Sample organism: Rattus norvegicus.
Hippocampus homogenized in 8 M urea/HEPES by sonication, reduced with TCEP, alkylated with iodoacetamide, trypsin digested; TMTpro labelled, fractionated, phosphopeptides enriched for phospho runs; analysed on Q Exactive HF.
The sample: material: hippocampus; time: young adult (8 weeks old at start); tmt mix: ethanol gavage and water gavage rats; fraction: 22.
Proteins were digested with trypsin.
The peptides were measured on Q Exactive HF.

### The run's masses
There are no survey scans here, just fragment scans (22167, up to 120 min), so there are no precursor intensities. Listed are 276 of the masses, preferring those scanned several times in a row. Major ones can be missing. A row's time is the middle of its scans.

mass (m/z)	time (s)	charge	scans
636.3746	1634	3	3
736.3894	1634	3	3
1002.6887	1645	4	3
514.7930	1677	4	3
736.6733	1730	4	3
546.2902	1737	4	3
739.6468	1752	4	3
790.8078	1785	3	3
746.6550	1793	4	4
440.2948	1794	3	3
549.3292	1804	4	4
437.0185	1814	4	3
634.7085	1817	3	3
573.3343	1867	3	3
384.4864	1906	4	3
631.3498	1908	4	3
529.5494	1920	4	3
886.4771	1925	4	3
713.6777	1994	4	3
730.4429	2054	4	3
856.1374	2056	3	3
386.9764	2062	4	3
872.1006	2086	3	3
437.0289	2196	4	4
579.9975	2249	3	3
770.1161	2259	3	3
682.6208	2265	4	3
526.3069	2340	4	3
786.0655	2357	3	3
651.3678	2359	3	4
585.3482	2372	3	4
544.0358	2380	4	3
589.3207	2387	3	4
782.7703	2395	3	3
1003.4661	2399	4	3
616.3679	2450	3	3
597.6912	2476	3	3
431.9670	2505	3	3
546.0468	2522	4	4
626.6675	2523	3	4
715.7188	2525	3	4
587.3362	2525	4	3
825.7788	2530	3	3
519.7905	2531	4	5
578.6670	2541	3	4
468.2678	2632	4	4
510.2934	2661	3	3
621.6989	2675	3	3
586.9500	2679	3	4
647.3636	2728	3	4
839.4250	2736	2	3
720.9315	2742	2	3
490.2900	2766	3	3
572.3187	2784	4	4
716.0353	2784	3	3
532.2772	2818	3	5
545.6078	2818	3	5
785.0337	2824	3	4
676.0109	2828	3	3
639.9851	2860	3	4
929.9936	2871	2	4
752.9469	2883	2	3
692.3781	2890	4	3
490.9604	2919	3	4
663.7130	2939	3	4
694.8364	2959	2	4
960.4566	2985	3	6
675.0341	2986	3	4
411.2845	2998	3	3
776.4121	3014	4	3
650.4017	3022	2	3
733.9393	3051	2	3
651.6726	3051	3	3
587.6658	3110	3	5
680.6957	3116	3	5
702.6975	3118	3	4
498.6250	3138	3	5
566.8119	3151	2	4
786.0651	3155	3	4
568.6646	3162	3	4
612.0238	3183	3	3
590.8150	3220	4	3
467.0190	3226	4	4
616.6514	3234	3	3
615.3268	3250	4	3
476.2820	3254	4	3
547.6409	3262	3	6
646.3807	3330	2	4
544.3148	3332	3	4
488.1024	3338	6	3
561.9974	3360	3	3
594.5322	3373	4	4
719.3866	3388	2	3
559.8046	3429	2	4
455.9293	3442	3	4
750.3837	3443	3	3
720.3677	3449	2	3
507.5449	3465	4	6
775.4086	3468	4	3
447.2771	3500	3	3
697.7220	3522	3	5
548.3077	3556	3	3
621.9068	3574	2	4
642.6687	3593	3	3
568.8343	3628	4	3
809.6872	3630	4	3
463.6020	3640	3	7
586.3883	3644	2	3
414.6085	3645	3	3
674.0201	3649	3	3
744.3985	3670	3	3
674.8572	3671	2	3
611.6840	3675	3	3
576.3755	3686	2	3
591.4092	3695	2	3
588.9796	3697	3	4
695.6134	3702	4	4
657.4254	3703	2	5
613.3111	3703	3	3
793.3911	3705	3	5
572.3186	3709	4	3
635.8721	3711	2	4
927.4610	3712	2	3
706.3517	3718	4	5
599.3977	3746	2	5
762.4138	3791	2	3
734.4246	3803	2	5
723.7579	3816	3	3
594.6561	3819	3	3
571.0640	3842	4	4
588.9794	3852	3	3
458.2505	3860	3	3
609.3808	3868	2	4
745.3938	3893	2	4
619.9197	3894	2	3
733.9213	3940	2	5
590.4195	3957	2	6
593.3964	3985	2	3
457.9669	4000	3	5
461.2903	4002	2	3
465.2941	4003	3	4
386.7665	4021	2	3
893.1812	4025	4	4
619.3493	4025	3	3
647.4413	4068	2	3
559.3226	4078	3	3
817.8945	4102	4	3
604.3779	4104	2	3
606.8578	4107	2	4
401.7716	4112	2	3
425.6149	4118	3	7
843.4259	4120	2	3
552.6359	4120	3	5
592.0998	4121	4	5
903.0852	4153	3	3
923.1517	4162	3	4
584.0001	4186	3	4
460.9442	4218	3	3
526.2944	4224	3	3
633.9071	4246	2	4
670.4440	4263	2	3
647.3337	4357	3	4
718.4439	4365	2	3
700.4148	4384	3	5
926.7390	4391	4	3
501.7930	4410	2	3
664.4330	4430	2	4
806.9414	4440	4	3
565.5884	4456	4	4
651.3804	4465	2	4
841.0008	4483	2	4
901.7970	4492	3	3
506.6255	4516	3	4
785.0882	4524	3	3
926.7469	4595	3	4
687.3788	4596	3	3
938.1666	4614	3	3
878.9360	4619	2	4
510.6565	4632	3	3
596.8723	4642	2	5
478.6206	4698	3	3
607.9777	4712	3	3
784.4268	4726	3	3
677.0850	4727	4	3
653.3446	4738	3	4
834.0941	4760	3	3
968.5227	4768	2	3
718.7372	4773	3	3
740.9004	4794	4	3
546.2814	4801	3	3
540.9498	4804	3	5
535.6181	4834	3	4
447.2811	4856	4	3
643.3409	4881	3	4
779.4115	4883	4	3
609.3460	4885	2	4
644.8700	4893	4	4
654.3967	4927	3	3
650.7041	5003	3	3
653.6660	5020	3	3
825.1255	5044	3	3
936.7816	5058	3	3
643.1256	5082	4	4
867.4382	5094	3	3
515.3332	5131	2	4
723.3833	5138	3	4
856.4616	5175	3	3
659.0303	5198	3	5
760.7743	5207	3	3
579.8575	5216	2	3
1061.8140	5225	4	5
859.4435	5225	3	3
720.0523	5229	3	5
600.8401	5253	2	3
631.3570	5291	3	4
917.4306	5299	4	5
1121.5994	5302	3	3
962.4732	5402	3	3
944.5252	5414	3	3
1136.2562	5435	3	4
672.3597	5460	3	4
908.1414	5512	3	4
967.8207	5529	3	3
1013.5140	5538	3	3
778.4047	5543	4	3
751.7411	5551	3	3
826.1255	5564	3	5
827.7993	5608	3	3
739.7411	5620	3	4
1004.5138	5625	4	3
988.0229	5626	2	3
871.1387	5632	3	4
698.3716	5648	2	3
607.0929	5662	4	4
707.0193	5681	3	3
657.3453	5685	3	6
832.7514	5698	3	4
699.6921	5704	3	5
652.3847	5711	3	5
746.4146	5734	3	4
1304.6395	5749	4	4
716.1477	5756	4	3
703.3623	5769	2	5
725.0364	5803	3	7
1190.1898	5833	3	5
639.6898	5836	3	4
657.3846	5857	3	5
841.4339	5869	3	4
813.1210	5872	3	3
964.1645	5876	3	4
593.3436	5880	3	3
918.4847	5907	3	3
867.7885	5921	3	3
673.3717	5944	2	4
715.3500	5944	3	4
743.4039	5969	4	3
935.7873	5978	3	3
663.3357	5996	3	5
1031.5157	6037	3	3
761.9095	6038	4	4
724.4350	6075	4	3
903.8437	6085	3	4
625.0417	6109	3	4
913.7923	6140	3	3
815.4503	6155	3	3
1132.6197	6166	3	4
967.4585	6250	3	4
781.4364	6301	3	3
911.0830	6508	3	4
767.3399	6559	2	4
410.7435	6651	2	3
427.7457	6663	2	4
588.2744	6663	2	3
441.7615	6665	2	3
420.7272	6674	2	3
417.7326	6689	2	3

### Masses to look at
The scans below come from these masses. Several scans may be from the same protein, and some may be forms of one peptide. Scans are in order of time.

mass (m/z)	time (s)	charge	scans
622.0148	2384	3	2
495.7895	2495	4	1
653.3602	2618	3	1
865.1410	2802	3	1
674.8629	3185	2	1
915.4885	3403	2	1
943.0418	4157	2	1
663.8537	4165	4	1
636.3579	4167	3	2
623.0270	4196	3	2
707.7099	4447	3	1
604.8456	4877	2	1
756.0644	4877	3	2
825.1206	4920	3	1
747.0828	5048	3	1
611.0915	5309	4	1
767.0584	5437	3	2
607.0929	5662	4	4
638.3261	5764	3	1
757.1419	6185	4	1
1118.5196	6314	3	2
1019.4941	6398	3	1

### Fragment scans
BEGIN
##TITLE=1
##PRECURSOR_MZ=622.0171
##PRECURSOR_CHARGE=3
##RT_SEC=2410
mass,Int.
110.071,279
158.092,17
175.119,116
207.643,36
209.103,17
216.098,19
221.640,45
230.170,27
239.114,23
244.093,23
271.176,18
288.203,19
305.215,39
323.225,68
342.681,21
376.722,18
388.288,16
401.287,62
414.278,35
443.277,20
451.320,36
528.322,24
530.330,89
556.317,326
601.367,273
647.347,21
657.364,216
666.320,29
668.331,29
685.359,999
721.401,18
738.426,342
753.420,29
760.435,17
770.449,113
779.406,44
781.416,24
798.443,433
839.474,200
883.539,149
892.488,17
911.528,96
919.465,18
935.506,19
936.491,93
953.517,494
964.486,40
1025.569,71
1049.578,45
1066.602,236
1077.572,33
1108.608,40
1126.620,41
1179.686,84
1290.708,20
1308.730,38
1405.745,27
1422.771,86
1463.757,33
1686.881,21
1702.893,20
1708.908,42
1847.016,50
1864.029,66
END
Identified fragments: 110.071 imm. H, 158.092 y1-NH3, 175.119 y1, 209.103 internal HA, 216.098 internal NT, 221.640 b1 2+, 239.114 internal TH, 244.093 internal NE, 271.176 y2-NH3, 288.203 y2, 305.215 tag ion, 401.287 y3, 414.278 a1, 528.322 a2, 530.330 y4, 556.317 b2, 601.367 y5, 657.364 a3, 668.331 b3-NH3, 685.359 b3, 721.401 y6-NH3, 738.426 y6, 770.449 a4, 781.416 b4-NH3, 798.443 b4, 839.474 y7, 883.539 a5, 911.528 b5, 935.506 y8-H2O, 936.491 y8-NH3, 953.517 y8, 1025.569 b6, 1049.578 y9-NH3, 1066.602 y9, 1108.608 b7-H2O, 1126.620 b7, 1179.686 y10, 1290.708 y11-H2O, 1308.730 y11, 1405.745 y12-NH3, 1422.771 y12, 1463.757 b10, 1864.029 p
Best hit: (tmtpro)-HNELINTHAELLR
Assignment confidence: 0.99
Alternatives: nothing close
From: Huntingtin-interacting protein 1-related protein (Hip1r, Q99PW9)

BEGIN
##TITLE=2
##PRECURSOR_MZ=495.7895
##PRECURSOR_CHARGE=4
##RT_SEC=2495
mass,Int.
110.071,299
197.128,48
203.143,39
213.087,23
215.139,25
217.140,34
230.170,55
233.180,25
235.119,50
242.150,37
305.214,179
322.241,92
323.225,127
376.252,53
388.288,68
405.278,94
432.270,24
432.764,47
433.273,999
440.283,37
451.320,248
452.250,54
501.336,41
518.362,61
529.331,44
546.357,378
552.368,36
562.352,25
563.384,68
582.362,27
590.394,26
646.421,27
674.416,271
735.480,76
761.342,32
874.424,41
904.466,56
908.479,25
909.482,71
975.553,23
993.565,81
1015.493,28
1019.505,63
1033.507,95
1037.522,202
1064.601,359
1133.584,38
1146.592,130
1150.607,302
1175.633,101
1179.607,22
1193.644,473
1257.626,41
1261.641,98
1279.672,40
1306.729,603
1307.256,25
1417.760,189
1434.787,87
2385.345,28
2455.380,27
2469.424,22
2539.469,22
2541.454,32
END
Identified fragments: 203.143 y2 3+, 242.150 internal LQ, 305.214 tag ion, 405.278 a1, 432.764 y4 2+, 433.273 b1, 451.320 y1, 518.362 a2, 529.331 b2-NH3, 546.357 b2, 590.394 y2-NH3, 646.421 a3, 674.416 b3, 735.480 y3, 975.553 y5-H2O, 993.565 y5, 1064.601 y6, 1175.633 y7-H2O, 1193.644 y7, 1306.729 y8, 1417.760 y9-NH3, 1434.787 y9
Best hit: (tmtpro)-QLQLEAEEQRK(tmtpro)
Assignment confidence: 0.99
Alternatives: nothing close
From: Leucine rich repeat containing 47 (Lrrc47, F1LT49)

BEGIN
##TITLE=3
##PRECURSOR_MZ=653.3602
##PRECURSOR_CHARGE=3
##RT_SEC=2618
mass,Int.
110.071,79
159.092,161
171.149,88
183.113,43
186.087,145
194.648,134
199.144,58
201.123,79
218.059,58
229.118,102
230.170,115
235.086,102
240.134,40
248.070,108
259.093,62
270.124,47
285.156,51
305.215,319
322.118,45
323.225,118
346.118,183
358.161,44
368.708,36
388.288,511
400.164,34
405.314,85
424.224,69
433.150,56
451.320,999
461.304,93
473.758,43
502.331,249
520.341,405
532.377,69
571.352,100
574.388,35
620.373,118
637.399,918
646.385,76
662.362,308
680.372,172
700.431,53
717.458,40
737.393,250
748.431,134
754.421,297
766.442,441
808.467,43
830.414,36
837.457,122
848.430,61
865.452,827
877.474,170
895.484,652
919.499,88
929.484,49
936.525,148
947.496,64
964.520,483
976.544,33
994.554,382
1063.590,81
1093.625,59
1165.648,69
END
Identified fragments: 159.092 imm. W, 171.149 internal VV-CO, 186.087 internal GQ, 199.144 internal VV, 201.123 internal VE-CO, 218.059 internal C(cam)G, 229.118 internal VE, 248.070 internal SC(cam), 259.093 internal EE, 285.156 internal GQV, 305.215 tag ion, 346.118 internal C(cam)GQ, 358.161 internal VEE, 405.314 a1, 424.224 b5-H2O 2+, 433.150 internal SC(cam)GQ, 451.320 y1, 473.758 b6-H2O 2+, 502.331 b2-H2O, 520.341 b2, 620.373 y2-NH3, 637.399 y2, 662.362 b3-H2O, 680.372 b3, 737.393 b4, 748.431 y3-H2O, 766.442 y3, 837.457 a5, 848.430 b5-NH3, 865.452 b5, 877.474 y4-H2O, 895.484 y4, 936.525 a6, 947.496 b6-NH3, 964.520 b6, 976.544 y5-H2O, 994.554 y5, 1063.590 b7, 1093.625 y6
Best hit: K(tmtpro)SC(cam)GQVVEEWK(tmtpro)
Assignment confidence: 0.90
Alternatives: (tmtpro)-KSC(cam)GQVVEEWK(tmtpro) (0.05)
The peaks do not settle the modification site.
From: Sodium/potassium-transporting ATPase subunit beta-2 (Atp1b2, P13638)

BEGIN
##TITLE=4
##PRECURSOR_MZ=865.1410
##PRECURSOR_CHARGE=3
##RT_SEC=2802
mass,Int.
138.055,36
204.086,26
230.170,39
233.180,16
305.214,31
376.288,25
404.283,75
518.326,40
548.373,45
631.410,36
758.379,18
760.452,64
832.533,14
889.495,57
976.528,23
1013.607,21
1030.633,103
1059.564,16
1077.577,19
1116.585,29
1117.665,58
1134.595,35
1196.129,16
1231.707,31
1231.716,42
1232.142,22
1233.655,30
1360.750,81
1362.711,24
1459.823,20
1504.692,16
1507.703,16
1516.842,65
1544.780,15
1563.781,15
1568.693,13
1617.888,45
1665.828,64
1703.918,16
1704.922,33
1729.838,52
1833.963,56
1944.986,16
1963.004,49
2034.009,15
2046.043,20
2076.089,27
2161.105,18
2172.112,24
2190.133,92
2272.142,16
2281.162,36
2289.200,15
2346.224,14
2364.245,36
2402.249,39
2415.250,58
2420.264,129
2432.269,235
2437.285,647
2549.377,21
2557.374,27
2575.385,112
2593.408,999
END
Identified fragments: 305.214 tag ion, 376.288 a1, 404.283 b1, 518.326 b2, 548.373 y2, 631.410 b3, 760.452 b4, 832.533 y5, 889.495 b5, 976.528 b6, 1013.607 y7-NH3, 1030.633 y7, 1059.564 b7-H2O, 1077.577 b7, 1116.585 b8-H2O, 1117.665 y8, 1134.595 b8, 1231.707 y9, 1233.655 b9, 1360.750 y10, 1362.711 b10, 1459.823 y11, 1516.842 y12, 1563.781 b12, 1617.888 y13, 1704.922 y14, 1833.963 y15, 1944.986 y16-H2O, 1963.004 y16, 2046.043 b17, 2076.089 y17, 2172.112 y18-H2O, 2190.133 y18, 2593.408 p
Best hit: (tmtpro)-VNLEESTGVENSPTGARPK(tmtpro)
Assignment confidence: 0.99
Alternatives: nothing close
From: Sec1 family domain-containing protein 1 (Scfd1, Q62991)

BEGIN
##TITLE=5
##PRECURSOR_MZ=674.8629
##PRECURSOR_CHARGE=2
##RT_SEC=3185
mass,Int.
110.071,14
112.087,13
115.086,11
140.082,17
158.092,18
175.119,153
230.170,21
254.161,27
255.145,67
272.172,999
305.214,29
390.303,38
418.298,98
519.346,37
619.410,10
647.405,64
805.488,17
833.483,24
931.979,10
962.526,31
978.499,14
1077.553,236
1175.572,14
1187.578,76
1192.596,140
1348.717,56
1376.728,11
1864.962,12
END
Identified fragments: 112.087 imm. R-NH3, 158.092 y1-NH3, 175.119 y1, 254.161 y2-H2O, 255.145 y2-NH3, 272.172 y2, 305.214 tag ion, 390.303 a1, 418.298 b1, 519.346 b2, 619.410 a3, 647.405 b3, 805.488 a4, 833.483 b4, 962.526 b5, 1077.553 b6, 1348.717 p
Best hit: (tmtpro)-ITQWEDPR
Assignment confidence: 0.99
Alternatives: nothing close
From: E3 ubiquitin-protein ligase (Nedd4l, A0A8I6GL04)

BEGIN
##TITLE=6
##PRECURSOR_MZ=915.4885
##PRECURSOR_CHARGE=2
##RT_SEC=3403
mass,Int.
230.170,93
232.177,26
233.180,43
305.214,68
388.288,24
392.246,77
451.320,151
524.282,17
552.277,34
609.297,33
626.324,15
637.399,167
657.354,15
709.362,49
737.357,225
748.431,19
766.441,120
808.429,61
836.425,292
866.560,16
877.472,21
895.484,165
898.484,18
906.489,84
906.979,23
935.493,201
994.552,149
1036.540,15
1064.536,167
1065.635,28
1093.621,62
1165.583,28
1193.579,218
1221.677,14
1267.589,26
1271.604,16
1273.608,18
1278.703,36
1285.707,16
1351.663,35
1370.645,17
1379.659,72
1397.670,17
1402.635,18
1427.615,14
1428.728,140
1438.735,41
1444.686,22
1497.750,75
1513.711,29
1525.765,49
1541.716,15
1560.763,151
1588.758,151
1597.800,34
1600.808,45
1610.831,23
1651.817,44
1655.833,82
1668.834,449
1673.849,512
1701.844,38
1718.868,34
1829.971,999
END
Relative to scan 3, this peptide measures about 128.10 Da lighter. Recurring here: scan 3's y1, y2, y3, y4, y5 and y6. Shifted by that mass: that scan's b2 to 392.246 (b1 here), b3 to 552.277 (b2 here), b4 to 609.297 (b3 here), b5 to 737.357 (b4 here), b6 to 836.425 (b5 here).
Identified fragments: 305.214 tag ion, 392.246 b1, 451.320 y1, 524.282 a2, 552.277 b2, 609.297 b3, 637.399 y2, 709.362 a4, 737.357 b4, 748.431 y3-H2O, 766.441 y3, 808.429 a5, 836.425 b5, 877.472 y4-H2O, 895.484 y4, 906.489 p-H2O 2+, 906.979 p-NH3 2+, 935.493 b6, 994.552 y5, 1036.540 a7, 1064.536 b7, 1093.621 y6, 1165.583 a8, 1193.579 b8, 1221.677 y7, 1278.703 y8, 1351.663 a9, 1379.659 b9, 1438.735 y9, 1829.971 p
Best hit: (tmtpro)-SC(cam)GQVVEEWK(tmtpro)
Assignment confidence: 0.99
Alternatives: nothing close
From: Sodium/potassium-transporting ATPase subunit beta-2 (Atp1b2, P13638)

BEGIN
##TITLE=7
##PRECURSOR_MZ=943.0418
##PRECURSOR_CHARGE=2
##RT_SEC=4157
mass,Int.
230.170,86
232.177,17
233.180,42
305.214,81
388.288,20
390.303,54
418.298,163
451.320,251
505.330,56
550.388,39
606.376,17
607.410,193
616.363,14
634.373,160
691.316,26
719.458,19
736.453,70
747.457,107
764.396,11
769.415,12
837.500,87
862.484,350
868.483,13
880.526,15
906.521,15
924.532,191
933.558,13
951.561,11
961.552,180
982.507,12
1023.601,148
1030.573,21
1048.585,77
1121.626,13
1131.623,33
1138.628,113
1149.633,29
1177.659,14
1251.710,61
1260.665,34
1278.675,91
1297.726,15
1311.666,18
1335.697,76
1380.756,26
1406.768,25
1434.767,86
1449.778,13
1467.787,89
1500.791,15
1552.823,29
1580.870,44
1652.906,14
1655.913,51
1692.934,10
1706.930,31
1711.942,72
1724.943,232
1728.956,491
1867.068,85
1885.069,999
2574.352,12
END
Identified fragments: 305.214 tag ion, 390.303 a1, 418.298 b1, 451.320 y1, 505.330 b2, 550.388 y2, 606.376 a3, 607.410 y3, 616.363 b3-H2O, 634.373 b3, 719.458 a4, 736.453 y4, 747.457 b4, 837.500 y5, 862.484 b5, 906.521 y6-H2O, 924.532 y6, 933.558 a6, 961.552 b6, 1023.601 y7, 1030.573 b7-H2O, 1048.585 b7, 1131.623 b8-H2O, 1138.628 y8, 1149.633 b8, 1251.710 y9, 1260.665 b9-H2O, 1278.675 b9, 1335.697 b10, 1380.756 y10, 1406.768 a11, 1434.767 b11, 1449.778 y11-H2O, 1467.787 y11, 1885.069 p
Best hit: (tmtpro)-LSEIDVSTEGVK(tmtpro)
Assignment confidence: 0.99
Alternatives: nothing close
From: EF-hand domain-containing protein D2 (Efhd2, Q4FZY0)

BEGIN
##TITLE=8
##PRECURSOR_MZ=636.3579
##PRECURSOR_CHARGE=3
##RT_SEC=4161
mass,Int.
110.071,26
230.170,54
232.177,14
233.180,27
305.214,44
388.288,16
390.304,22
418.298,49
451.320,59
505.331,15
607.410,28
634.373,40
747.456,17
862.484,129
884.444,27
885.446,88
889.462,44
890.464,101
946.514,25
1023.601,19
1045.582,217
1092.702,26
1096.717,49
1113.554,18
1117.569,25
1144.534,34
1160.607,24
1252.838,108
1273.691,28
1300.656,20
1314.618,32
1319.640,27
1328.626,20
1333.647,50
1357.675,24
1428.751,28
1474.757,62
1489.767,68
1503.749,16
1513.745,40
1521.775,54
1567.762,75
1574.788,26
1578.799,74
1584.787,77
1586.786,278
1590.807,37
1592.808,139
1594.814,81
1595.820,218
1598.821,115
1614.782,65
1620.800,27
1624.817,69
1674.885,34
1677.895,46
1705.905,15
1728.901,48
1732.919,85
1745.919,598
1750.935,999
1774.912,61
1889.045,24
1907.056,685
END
Identified fragments: 305.214 tag ion, 390.304 a1, 418.298 b1, 451.320 y1, 505.331 b2, 607.410 y3, 634.373 b3, 747.456 b4, 862.484 b5, 946.514 y6, 1045.582 y7, 1160.607 y8, 1273.691 y9, 1300.656 b9, 1357.675 b10, 1489.767 y11, 1907.056 p
Best hit: (tmtpro)-LSEIDVSTEGVK(tmtpro) with a sodium ion in place of a proton (+21.982 Da); the site is not settled
Assignment confidence: 0.40
Alternatives: nothing close
From: EF-hand domain-containing protein D2 (Efhd2, Q4FZY0), if the peptide is right

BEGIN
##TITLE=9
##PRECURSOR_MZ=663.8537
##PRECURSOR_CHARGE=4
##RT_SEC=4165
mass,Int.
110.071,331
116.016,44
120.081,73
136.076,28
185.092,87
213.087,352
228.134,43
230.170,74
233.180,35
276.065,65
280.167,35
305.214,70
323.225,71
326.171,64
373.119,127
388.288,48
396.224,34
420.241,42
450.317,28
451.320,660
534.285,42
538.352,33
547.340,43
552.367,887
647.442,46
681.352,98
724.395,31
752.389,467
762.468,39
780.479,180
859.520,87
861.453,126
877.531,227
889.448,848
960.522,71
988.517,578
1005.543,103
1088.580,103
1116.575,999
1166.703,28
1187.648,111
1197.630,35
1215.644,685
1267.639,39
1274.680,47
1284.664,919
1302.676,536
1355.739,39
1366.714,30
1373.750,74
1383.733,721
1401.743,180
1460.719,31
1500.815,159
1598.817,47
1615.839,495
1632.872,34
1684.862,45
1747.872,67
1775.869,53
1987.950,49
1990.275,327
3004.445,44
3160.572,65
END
Identified fragments: 110.071 imm. H, 120.081 imm. F, 185.092 internal PD-CO, 213.087 internal PD, 228.134 internal VQ, 276.065 internal DC(cam), 305.214 tag ion, 326.171 internal PDL, 373.119 internal DC(cam)P, 420.241 b1, 451.320 y1, 534.285 b2, 552.367 y2, 647.442 y3-H2O, 681.352 b3, 724.395 a4, 752.389 b4, 762.468 y4-H2O, 780.479 y4, 859.520 y5-H2O, 861.453 a5, 877.531 y5, 889.448 b5, 960.522 a6, 988.517 b6, 1088.580 a7, 1116.575 b7, 1187.648 a8, 1197.630 b8-H2O, 1215.644 b8, 1274.680 a9, 1284.664 b9-H2O, 1302.676 b9, 1373.750 a10, 1383.733 b10-H2O, 1401.743 b10, 1500.815 b11, 1598.817 b12-NH3, 1615.839 b12, 1747.872 a13, 1775.869 b13, 1987.950 b15
Best hit: (tmtpro)-DNFAHVQVSVVDC(cam)PDLTK(tmtpro)
Assignment confidence: 0.99
Alternatives: nothing close
From: Ester hydrolase C11orf54 homolog (Q5U2Q3)

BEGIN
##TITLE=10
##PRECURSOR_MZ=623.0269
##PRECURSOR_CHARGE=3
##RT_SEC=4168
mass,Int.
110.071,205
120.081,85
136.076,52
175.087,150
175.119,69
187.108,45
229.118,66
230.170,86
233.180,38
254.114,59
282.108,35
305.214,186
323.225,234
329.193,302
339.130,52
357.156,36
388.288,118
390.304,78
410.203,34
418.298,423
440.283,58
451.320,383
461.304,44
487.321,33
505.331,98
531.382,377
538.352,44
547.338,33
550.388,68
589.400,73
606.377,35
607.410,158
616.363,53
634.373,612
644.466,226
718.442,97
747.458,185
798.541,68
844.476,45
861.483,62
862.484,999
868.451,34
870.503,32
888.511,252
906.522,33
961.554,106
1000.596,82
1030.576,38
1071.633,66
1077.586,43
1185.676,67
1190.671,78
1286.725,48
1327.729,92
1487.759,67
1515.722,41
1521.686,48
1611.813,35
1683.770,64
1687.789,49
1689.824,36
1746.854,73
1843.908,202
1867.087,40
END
Identified fragments: 187.108 internal VS, 229.118 internal ID, 305.214 tag ion, 390.304 a1, 418.298 b1, 451.320 y1, 487.321 b2-H2O, 505.331 b2, 550.388 y2, 589.400 y3-H2O, 606.377 a3, 607.410 y3, 616.363 b3-H2O, 634.373 b3, 718.442 y4-H2O, 747.458 b4, 844.476 b5-H2O, 862.484 b5, 888.511 y6-H2O, 906.522 y6, 961.554 b6, 1030.576 b7-H2O
Best hit: (tmtpro)-LSEIDVST(-h2o)EGVK(tmtpro)
Assignment confidence: 0.35
Alternatives: (tmtpro)-LSEIDVS(-h2o)TEGVK(tmtpro) (0.30); (tmtpro)-LSEIDVSTE(-h2o)GVK(tmtpro) (0.20)
The peaks do not settle the modification site.
From: EF-hand domain-containing protein D2 (Efhd2, Q4FZY0)

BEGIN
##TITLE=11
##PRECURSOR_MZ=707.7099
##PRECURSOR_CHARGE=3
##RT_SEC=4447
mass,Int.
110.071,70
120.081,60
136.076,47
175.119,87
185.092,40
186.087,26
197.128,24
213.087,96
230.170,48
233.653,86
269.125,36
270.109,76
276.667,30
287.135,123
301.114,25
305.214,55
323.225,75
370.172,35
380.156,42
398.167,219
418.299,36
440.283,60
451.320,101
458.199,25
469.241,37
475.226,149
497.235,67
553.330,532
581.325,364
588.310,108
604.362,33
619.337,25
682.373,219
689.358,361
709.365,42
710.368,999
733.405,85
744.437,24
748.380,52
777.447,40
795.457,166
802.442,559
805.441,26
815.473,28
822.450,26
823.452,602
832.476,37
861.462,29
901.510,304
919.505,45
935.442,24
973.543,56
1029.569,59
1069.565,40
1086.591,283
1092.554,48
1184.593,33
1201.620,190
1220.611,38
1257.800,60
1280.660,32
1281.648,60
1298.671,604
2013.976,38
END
Identified fragments: 175.119 y1, 305.214 tag ion, 604.362 b3, 733.405 b4, 744.437 y7, 815.473 y8, 832.476 b5, 919.505 b6, 973.543 y10
Best hit: (tmtpro)-EVAEVSPMSAANISIAAR isolated at M+1
Assignment confidence: 0.70
Alternatives: nothing close
From: Voltage-dependent N-type calcium channel subunit alpha-1B (Cacna1b, Q02294), if the peptide is right

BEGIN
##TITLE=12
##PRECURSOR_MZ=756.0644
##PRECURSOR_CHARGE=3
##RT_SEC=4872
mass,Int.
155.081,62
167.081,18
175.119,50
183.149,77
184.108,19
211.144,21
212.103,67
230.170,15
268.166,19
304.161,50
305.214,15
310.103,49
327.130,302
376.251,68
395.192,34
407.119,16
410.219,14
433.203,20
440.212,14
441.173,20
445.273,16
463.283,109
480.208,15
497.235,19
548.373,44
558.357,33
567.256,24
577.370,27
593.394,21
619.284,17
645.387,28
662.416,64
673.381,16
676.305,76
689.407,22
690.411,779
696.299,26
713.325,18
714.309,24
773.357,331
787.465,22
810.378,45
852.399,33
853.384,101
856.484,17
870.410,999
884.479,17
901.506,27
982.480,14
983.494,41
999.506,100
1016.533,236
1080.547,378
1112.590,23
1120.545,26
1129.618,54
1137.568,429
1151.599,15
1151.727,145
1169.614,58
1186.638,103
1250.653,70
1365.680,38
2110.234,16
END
Identified fragments: 155.081 internal GP, 175.119 y1, 183.149 internal PL-CO, 184.108 internal NP-CO, 211.144 internal PL, 212.103 internal NP, 268.166 internal LGP, 304.161 y2, 305.214 tag ion, 327.130 internal PND, 376.251 b1, 433.203 y3, 440.212 internal PNDL, 441.173 internal NPND, 445.273 b2-H2O, 463.283 b2, 497.235 internal PNDLG, 548.373 a3, 558.357 b3-H2O, 567.256 internal PPGWE, 619.284 y4, 662.416 a4, 673.381 b4-NH3, 676.305 y5, 690.411 b4, 696.299 internal PPGWEE, 773.357 y6, 787.465 b5, 852.399 y7-H2O, 853.384 y7-NH3, 870.410 y7, 884.479 b6-NH3, 901.506 b6, 983.494 y8, 999.506 b7-NH3, 1016.533 b7, 1080.547 y9, 1112.590 b8-NH3, 1120.545 y10-NH3, 1129.618 b8, 1137.568 y10, 1169.614 b9-NH3, 1186.638 b9, 1250.653 y11, 1365.680 y12
Best hit: (tmtpro)-ASLNPNDLGPLPPGWEER
Assignment confidence: 0.99
Alternatives: nothing close
From: E3 ubiquitin-protein ligase (Nedd4l, A0A8I6GL04)

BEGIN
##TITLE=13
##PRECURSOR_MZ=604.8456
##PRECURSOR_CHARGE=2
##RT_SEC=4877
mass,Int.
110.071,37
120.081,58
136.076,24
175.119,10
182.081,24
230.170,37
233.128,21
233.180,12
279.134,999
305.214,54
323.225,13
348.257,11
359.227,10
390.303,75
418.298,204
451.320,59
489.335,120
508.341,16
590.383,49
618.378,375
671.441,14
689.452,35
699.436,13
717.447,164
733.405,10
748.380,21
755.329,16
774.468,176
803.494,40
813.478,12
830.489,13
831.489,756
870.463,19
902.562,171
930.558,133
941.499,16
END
Identified fragments: 136.076 imm. Y, 182.081 y1, 279.134 y2, 305.214 tag ion, 390.303 a1, 418.298 b1, 489.335 b2, 590.383 a3, 618.378 b3, 689.452 a4, 699.436 b4-H2O, 717.447 b4, 774.468 b5, 803.494 a6, 813.478 b6-H2O, 831.489 b6, 902.562 a7, 930.558 b7
Best hit: (tmtpro)-IAEVGGVPY
Assignment confidence: 0.99
Alternatives: nothing close
From: Ester hydrolase C11orf54 homolog (Q5U2Q3)

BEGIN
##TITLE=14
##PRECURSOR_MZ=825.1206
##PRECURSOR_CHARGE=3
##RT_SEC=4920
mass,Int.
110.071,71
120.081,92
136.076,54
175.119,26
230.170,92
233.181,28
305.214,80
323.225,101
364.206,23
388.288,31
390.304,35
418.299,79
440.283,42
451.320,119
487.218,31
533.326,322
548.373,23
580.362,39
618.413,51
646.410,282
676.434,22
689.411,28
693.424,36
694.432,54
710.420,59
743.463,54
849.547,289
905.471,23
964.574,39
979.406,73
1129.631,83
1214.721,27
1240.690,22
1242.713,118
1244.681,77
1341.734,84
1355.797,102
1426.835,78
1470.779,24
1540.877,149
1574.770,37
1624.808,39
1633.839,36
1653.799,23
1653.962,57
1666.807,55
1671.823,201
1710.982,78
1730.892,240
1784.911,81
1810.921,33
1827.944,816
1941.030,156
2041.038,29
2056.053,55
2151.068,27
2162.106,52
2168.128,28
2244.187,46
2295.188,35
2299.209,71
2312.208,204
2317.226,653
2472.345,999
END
Identified fragments: 120.081 imm. F, 136.076 imm. Y, 305.214 tag ion, 390.304 a1, 418.299 b1, 451.320 y1, 487.218 internal PPYE, 533.326 b2, 580.362 y2, 618.413 a3, 646.410 b3, 743.463 b4, 849.547 y4, 905.471 y12-H2O 2+, 964.574 y5, 1240.690 y7, 1341.734 y8, 1470.779 y9, 1624.808 b11, 1633.839 y10, 1730.892 y11, 1810.921 y12-NH3, 1827.944 y12, 1941.030 y13, 2056.053 y14
Best hit: (tmtpro)-LDLPPYETFEDLREK(tmtpro)
Assignment confidence: 0.99
Alternatives: nothing close
From: E3 ubiquitin-protein ligase (Nedd4l, A0A8I6GL04)

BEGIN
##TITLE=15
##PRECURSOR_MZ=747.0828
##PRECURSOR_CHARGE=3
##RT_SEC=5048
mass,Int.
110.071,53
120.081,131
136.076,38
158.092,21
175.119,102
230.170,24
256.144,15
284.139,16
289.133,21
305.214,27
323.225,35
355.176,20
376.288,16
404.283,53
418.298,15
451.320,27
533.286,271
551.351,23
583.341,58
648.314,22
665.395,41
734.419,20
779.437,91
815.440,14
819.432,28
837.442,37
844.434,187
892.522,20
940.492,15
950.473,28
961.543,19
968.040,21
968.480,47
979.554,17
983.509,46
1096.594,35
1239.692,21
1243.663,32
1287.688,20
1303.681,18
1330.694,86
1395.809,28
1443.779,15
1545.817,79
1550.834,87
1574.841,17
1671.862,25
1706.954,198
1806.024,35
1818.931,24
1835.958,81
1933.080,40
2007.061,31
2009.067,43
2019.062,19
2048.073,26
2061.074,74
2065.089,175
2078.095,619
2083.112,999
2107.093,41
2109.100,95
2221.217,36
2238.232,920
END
Identified fragments: 120.081 imm. F, 158.092 y1-NH3, 175.119 y1, 289.133 y2-NH3, 305.214 tag ion, 376.288 a1, 404.283 b1, 533.286 y4, 551.351 b2, 648.314 y5, 665.395 b3, 779.437 b4, 844.434 y7, 892.522 b5, 961.543 b6-H2O, 979.554 b6, 983.509 y8-NH3, 1096.594 y9-NH3, 1243.663 y10-NH3, 1330.694 y11-NH3, 1395.809 b9, 1443.779 y12-NH3, 1574.841 y13, 1671.862 y14-NH3, 1706.954 b12, 1806.024 b13, 1818.931 y15-NH3, 1835.958 y15
Best hit: (tmtpro)-VFNNISFLRPVDVQMR
Assignment confidence: 0.99
Alternatives: nothing close
From: Serine/threonine-protein kinase TBK1 (Tbk1, D4A7D3)

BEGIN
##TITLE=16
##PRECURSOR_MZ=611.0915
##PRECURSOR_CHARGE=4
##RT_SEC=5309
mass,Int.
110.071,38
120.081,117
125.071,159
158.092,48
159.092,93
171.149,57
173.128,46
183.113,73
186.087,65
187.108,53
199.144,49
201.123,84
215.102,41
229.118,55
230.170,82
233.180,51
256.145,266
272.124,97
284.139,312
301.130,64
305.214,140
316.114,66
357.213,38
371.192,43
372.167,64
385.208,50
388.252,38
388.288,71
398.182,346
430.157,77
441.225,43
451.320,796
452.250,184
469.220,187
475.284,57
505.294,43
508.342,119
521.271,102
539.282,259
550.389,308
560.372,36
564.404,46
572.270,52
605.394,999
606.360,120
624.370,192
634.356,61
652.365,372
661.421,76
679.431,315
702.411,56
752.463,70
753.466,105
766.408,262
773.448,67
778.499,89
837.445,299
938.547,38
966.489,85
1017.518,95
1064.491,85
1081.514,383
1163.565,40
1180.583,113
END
Identified fragments: 158.092 internal NA-CO, 171.149 internal VV-CO, 173.128 internal SI-CO, 183.113 internal SI-H2O, 186.087 internal NA, 187.108 internal DV-CO, 199.144 internal VV, 201.123 internal SI, 215.102 internal DV, 229.118 internal DL, 272.124 internal VGD, 305.214 tag ion, 316.114 internal AED, 371.192 internal VVGD, 385.208 internal VGDL, 430.157 internal NAED, 451.320 y1, 452.250 b1, 475.284 b2-CH4SO, 521.271 b2-H2O, 539.282 b2, 550.389 y2, 624.370 a3, 634.356 b3-H2O, 652.365 b3, 661.421 y3-H2O, 679.431 y3, 702.411 b4-CH4SO, 766.408 b4, 773.448 b5-CH4SO, 778.499 y4, 837.445 b5, 966.489 b6, 1017.518 b7-CH4SO, 1064.491 b7-NH3, 1081.514 b7, 1163.565 b8-NH3, 1180.583 b8
Best hit: (tmtpro)-M(ox)SINAEDVVVGDLVEVK(tmtpro)
Assignment confidence: 0.99
Alternatives: nothing close
From: Sodium/potassium-transporting ATPase subunit alpha-1 (Atp1a1, P06685)

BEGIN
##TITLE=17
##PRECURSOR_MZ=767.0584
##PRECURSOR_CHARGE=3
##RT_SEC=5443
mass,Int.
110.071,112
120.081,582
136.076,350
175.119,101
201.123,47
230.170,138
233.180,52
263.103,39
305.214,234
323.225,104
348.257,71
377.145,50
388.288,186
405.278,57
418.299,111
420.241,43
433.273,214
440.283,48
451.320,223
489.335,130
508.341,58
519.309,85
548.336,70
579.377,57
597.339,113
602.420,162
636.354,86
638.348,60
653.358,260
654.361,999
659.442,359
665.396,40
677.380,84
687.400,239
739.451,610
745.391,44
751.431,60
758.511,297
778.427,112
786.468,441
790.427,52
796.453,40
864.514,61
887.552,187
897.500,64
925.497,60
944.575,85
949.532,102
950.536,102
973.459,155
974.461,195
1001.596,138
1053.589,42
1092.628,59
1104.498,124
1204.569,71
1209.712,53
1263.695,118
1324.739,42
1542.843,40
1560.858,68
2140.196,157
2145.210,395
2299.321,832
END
Identified fragments: 120.081 imm. F, 136.076 imm. Y, 175.119 y1, 305.214 tag ion, 420.241 b1, 519.309 b2, 687.400 b4, 786.468 b5, 949.532 b6, 950.536 b6 iso1, 973.459 y8, 1104.498 y9
Best hit: (tmtpro)-DVPAVYFVMPTEENIDR
Assignment confidence: 0.99
Alternatives: nothing close
From: Sec1 family domain-containing protein 1 (Scfd1, Q62991)

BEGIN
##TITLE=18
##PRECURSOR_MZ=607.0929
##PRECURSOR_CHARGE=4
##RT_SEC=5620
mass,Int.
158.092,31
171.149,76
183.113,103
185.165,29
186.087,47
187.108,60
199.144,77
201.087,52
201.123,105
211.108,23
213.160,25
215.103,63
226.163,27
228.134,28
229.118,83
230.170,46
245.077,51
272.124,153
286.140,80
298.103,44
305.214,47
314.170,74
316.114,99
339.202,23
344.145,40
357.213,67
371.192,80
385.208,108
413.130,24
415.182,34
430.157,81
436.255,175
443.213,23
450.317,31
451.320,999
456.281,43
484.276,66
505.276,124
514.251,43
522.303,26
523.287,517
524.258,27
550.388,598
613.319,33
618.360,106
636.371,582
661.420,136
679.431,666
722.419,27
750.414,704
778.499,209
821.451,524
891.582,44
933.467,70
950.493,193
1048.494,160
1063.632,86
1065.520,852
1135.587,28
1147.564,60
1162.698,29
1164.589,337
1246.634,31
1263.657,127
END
Compared with scan 16, this peptide measures about 15.99 Da lighter. Recurring here: scan 16's y1, y2, y3 and y4. Shifted by that mass: scan 16's b1 to 436.255, b2 to 523.287, b3 to 636.371, b4 to 750.414, b5 to 821.451.
Identified fragments: 158.092 internal NA-CO, 171.149 internal VV-CO, 183.113 internal SI-H2O, 185.165 internal LV-CO, 186.087 internal NA, 187.108 internal DV-CO, 199.144 internal VV, 201.087 internal AE, 201.123 internal SI, 213.160 internal LV, 215.103 internal DV, 226.163 y1 2+, 228.134 internal IN, 229.118 internal DL, 245.077 internal ED, 272.124 internal VGD, 286.140 internal GDL, 298.103 internal AED-H2O, 305.214 tag ion, 314.170 internal DVV, 316.114 internal AED, 344.145 internal EDV, 371.192 internal VVGD, 385.208 internal VGDL, 415.182 internal AEDV, 430.157 internal NAED, 436.255 b1, 443.213 internal EDVV, 451.320 y1, 505.276 b2-H2O, 523.287 b2, 550.388 y2, 618.360 b3-H2O, 636.371 b3, 661.420 y3-H2O, 679.431 y3, 722.419 a4, 750.414 b4, 778.499 y4, 821.451 b5, 891.582 y5, 933.467 b6-NH3, 950.493 b6, 1048.494 b7-NH3, 1063.632 y7, 1065.520 b7, 1147.564 b8-NH3, 1162.698 y8, 1164.589 b8, 1246.634 b9-NH3, 1263.657 b9
Best hit: (tmtpro)-MSINAEDVVVGDLVEVK(tmtpro)
Assignment confidence: 0.99
Alternatives: nothing close
From: Sodium/potassium-transporting ATPase subunit alpha-1 (Atp1a1, P06685)

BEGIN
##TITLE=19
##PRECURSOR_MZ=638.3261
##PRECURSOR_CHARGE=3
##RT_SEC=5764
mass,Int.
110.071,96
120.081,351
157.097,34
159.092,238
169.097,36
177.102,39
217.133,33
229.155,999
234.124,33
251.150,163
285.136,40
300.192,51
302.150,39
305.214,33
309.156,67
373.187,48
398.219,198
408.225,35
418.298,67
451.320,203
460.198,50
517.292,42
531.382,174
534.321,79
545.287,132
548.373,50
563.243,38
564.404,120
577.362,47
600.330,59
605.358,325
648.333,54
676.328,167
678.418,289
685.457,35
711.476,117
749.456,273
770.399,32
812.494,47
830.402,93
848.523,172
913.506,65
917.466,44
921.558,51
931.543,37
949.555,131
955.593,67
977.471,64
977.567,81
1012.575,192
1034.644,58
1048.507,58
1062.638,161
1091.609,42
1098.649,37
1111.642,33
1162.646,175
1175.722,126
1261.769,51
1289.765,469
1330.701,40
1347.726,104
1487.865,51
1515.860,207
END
Identified fragments: 120.081 imm. F, 305.214 tag ion, 418.298 b1, 531.382 b2, 678.418 b3, 685.457 b4-CH4SO, 749.456 b4, 848.523 b5, 977.567 b6, 1091.609 b7, 1098.649 b8-CH4SO, 1162.646 b8, 1330.701 b10-NH3, 1347.726 b10
Best hit: (tmtpro)-LLM(ox)AVENAQGFEGVD
Assignment confidence: 0.99
Alternatives: nothing close
From: E3 ubiquitin-protein ligase (Nedd4l, A0A8I6GL04)

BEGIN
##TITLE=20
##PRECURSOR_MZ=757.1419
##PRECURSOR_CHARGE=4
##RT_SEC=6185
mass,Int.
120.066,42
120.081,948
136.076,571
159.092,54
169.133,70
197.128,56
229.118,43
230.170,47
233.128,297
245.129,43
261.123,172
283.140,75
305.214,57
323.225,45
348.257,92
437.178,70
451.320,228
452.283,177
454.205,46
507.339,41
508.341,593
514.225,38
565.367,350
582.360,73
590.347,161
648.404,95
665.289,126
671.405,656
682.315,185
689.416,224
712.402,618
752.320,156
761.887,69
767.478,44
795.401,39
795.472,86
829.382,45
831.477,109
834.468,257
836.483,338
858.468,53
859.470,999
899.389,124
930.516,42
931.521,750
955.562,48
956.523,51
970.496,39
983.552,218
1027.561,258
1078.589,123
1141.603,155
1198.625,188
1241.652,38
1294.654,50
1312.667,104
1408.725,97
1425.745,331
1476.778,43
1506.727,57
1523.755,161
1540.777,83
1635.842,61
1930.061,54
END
Identified fragments: 120.081 imm. F, 136.076 imm. Y, 229.118 internal ID, 233.128 internal PY-CO, 245.129 internal FP, 261.123 internal PY, 283.140 internal PAN, 305.214 tag ion, 451.320 y1, 452.283 b1, 454.205 internal PANGN, 508.341 y2, 565.367 b2, 648.404 b3-CH4SO, 671.405 y3, 712.402 b3, 795.472 b4-CH4SO, 831.477 a4, 834.468 y4, 859.470 b4, 931.521 y5, 956.523 b5, 1027.561 b6, 1078.589 y6, 1141.603 b7, 1198.625 b8, 1241.652 y7, 1294.654 b9-H2O, 1312.667 b9, 1408.725 b10-NH3, 1425.745 b10, 1476.778 b11-CH4SO, 1523.755 b11-NH3, 1540.777 b11, 1635.842 b12-H2O
Best hit: (tmtpro)-FIM(ox)FPANGNIDLMYFPYYGK(tmtpro)
Assignment confidence: 0.99
Alternatives: nothing close
From: Sodium/potassium-transporting ATPase subunit beta-2 (Atp1b2, P13638)

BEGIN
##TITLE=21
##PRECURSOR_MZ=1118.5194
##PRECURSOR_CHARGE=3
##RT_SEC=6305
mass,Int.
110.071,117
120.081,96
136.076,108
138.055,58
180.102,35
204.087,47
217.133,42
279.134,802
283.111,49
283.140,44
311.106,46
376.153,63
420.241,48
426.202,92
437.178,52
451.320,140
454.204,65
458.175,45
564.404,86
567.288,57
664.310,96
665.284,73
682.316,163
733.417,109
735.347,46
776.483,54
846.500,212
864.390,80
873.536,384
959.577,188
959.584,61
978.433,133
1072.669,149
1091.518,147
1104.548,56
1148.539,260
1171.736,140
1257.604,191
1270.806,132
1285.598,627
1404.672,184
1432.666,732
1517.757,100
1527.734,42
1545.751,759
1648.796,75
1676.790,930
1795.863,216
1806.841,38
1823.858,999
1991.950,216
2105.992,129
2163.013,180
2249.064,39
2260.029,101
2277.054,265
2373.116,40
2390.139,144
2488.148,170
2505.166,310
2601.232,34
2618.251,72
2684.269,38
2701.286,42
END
Identified fragments: 110.071 imm. H, 120.081 imm. F, 136.076 imm. Y, 279.134 y2, 283.111 internal M(ox)Y-CO, 283.140 internal PAN, 311.106 internal M(ox)Y, 376.153 internal DLM(ox), 420.241 b1, 426.202 y3, 454.204 internal PANGN, 458.175 internal M(ox)YF, 567.288 internal PANGNI, 664.310 b3, 735.347 b4, 864.390 b5, 978.433 b6, 1091.518 b7, 1148.539 b8, 1257.604 a9, 1285.598 b9, 1404.672 a10, 1432.666 b10, 1517.757 a11, 1527.734 b11-H2O, 1545.751 b11, 1648.796 a12, 1676.790 b12, 1795.863 a13, 1806.841 b13-NH3, 1823.858 b13, 1991.950 b15, 2105.992 b16, 2163.013 b17, 2249.064 a18, 2260.029 b18-NH3, 2277.054 b18, 2373.116 b19-NH3, 2390.139 b19, 2488.148 b20-NH3, 2505.166 b20, 2601.232 b21-NH3, 2618.251 b21, 2701.286 b22-CH4SO
Best hit: (tmtpro)-DEDAENLGHFIMFPANGNIDLM(ox)YFPY
Assignment confidence: 0.99
Alternatives: nothing close
From: Sodium/potassium-transporting ATPase subunit beta-2 (Atp1b2, P13638)

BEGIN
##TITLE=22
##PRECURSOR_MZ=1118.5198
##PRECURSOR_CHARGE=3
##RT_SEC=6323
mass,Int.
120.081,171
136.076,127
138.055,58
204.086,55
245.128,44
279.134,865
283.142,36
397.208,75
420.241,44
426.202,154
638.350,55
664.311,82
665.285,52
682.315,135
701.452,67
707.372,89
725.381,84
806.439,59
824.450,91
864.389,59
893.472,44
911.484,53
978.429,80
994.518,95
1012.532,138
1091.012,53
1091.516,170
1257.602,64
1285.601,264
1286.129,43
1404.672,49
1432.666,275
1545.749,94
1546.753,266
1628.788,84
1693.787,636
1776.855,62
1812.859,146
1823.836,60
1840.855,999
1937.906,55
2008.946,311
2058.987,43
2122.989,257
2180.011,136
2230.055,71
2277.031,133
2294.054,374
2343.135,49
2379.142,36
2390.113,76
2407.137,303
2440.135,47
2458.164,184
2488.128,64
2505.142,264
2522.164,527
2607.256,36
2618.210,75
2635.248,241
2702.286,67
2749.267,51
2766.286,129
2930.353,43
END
Same precursor as scan 21 and at about the same time. Shared peaks include that scan's b10, b11, b13, b18, b19, b20, y2 and y3.
Identified fragments: 120.081 imm. F, 136.076 imm. Y, 279.134 y2, 420.241 b1, 426.202 y3, 664.311 b3, 864.389 b5, 978.429 b6, 1091.516 b7, 1257.602 a9, 1285.601 b9, 1404.672 a10, 1432.666 b10, 1545.749 b11, 1823.836 b13, 2277.031 b18, 2390.113 b19, 2488.128 b20-NH3, 2505.142 b20
Best hit: (tmtpro)-DEDAENLGHFIMFPANGNIDLM(ox)YFPY
Assignment confidence: 0.90
Alternatives: (tmtpro)-DEDAENLGHFIM(ox)FPANGNIDLMYFPY (0.05)
The peaks do not settle the modification site.
From: Sodium/potassium-transporting ATPase subunit beta-2 (Atp1b2, P13638)

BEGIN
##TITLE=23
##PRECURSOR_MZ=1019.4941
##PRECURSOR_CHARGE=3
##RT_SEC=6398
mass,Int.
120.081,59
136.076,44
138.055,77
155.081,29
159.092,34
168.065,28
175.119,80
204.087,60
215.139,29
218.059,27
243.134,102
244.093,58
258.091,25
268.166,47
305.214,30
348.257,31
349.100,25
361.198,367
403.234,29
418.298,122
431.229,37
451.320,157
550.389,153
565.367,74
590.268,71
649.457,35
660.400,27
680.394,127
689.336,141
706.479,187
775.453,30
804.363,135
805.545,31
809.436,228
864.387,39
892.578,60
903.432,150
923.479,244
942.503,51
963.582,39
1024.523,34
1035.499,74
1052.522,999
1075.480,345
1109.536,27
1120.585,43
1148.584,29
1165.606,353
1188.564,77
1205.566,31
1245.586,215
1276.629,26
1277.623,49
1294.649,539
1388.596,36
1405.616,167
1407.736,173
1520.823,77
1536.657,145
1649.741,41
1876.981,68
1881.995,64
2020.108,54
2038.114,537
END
Identified fragments: 120.081 imm. F, 159.092 imm. W, 175.119 y1, 215.139 internal EL-CO, 218.059 internal C(cam)G, 243.134 internal EL, 244.093 internal EN, 305.214 tag ion, 349.100 internal MC(cam)G, 361.198 y2, 418.298 b1, 565.367 b2, 590.268 y4, 680.394 b3, 689.336 y5, 804.363 y6, 809.436 b4, 903.432 y7, 923.479 b5, 1024.523 a6, 1035.499 b6-NH3, 1052.522 b6, 1075.480 y9, 1148.584 b7-NH3, 1165.606 b7, 1188.564 y10, 1245.586 y11, 1276.629 b8-H2O, 1277.623 b8-NH3, 1294.649 b8, 1388.596 y12-NH3, 1405.616 y12, 1407.736 b9, 1520.823 b10, 1536.657 y13, 1649.741 y14
Best hit: (tmtpro)-IFDENELELLMC(cam)GLGDVDVNDWR
Assignment confidence: 0.99
Alternatives: nothing close
From: E3 ubiquitin-protein ligase (Nedd4l, A0A8I6GL04)

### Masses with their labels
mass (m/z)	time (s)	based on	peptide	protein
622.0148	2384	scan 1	(tmtpro)-HNELINTHAELLR	Hip1r
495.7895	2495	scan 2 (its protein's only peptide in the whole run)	(tmtpro)-QLQLEAEEQRK(tmtpro)	Lrrc47 (rests on one peptide)
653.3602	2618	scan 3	K(tmtpro)SC(cam)GQVVEEWK(tmtpro) (site uncertain)	Atp1b2
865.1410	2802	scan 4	(tmtpro)-VNLEESTGVENSPTGARPK(tmtpro)	Scfd1
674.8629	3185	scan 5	(tmtpro)-ITQWEDPR	Nedd4l
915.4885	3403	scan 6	(tmtpro)-SC(cam)GQVVEEWK(tmtpro)	Atp1b2
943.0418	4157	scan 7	(tmtpro)-LSEIDVSTEGVK(tmtpro)	Efhd2
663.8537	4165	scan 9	(tmtpro)-DNFAHVQVSVVDC(cam)PDLTK(tmtpro)	Ester hydrolase C11orf54 homolog (Q5U2Q3)
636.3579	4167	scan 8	(tmtpro)-LSEIDVSTEGVK(tmtpro) and a sodium ion in place of a proton (+21.982 Da), position not fixed by the fragments (only a guess)	Efhd2, if the peptide is right
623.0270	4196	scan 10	(tmtpro)-LSEIDVST(-h2o)EGVK(tmtpro) (site uncertain)	Efhd2
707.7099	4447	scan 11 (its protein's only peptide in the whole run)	(tmtpro)-EVAEVSPMSAANISIAAR isolated at M+1 (uncertain)	Cacna1b, if the peptide is right (rests on one peptide)
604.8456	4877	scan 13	(tmtpro)-IAEVGGVPY	Ester hydrolase C11orf54 homolog (Q5U2Q3)
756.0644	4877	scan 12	(tmtpro)-ASLNPNDLGPLPPGWEER	Nedd4l
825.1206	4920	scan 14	(tmtpro)-LDLPPYETFEDLREK(tmtpro)	Nedd4l
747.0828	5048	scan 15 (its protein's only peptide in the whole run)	(tmtpro)-VFNNISFLRPVDVQMR	Tbk1 (rests on one peptide)
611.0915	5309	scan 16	(tmtpro)-M(ox)SINAEDVVVGDLVEVK(tmtpro)	Atp1a1
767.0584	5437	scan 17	(tmtpro)-DVPAVYFVMPTEENIDR	Scfd1
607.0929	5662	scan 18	(tmtpro)-MSINAEDVVVGDLVEVK(tmtpro)	Atp1a1
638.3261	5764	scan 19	(tmtpro)-LLM(ox)AVENAQGFEGVD	Nedd4l
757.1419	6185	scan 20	(tmtpro)-FIM(ox)FPANGNIDLMYFPYYGK(tmtpro)	Atp1b2
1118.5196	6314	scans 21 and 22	(tmtpro)-DEDAENLGHFIMFPANGNIDLM(ox)YFPY	Atp1b2
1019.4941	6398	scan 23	(tmtpro)-IFDENELELLMC(cam)GLGDVDVNDWR	Nedd4l

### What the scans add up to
- Scans 3, 6, 20, 21 and 22: 4 peptides of Sodium/potassium-transporting ATPase subunit beta-2 (Atp1b2, P13638). These scans cover residues 8-18 and 205-233 of its 290 residues.
- Scans 4 and 17: 2 peptides of Sec1 family domain-containing protein 1 (Scfd1, Q62991). These scans cover residues 80-96 and 287-305 of its 637 residues.
- Scans 5, 12, 14, 19 and 23: 5 peptides of E3 ubiquitin-protein ligase (Nedd4l, A0A8I6GL04). These scans cover residues 496-513, 529-536, 798-820 and 902-931 of its 931 residues.
- Scans 9 and 13: 2 peptides of Ester hydrolase C11orf54 homolog (Q5U2Q3). These scans cover residues 26-43 and 59-67 of its 315 residues.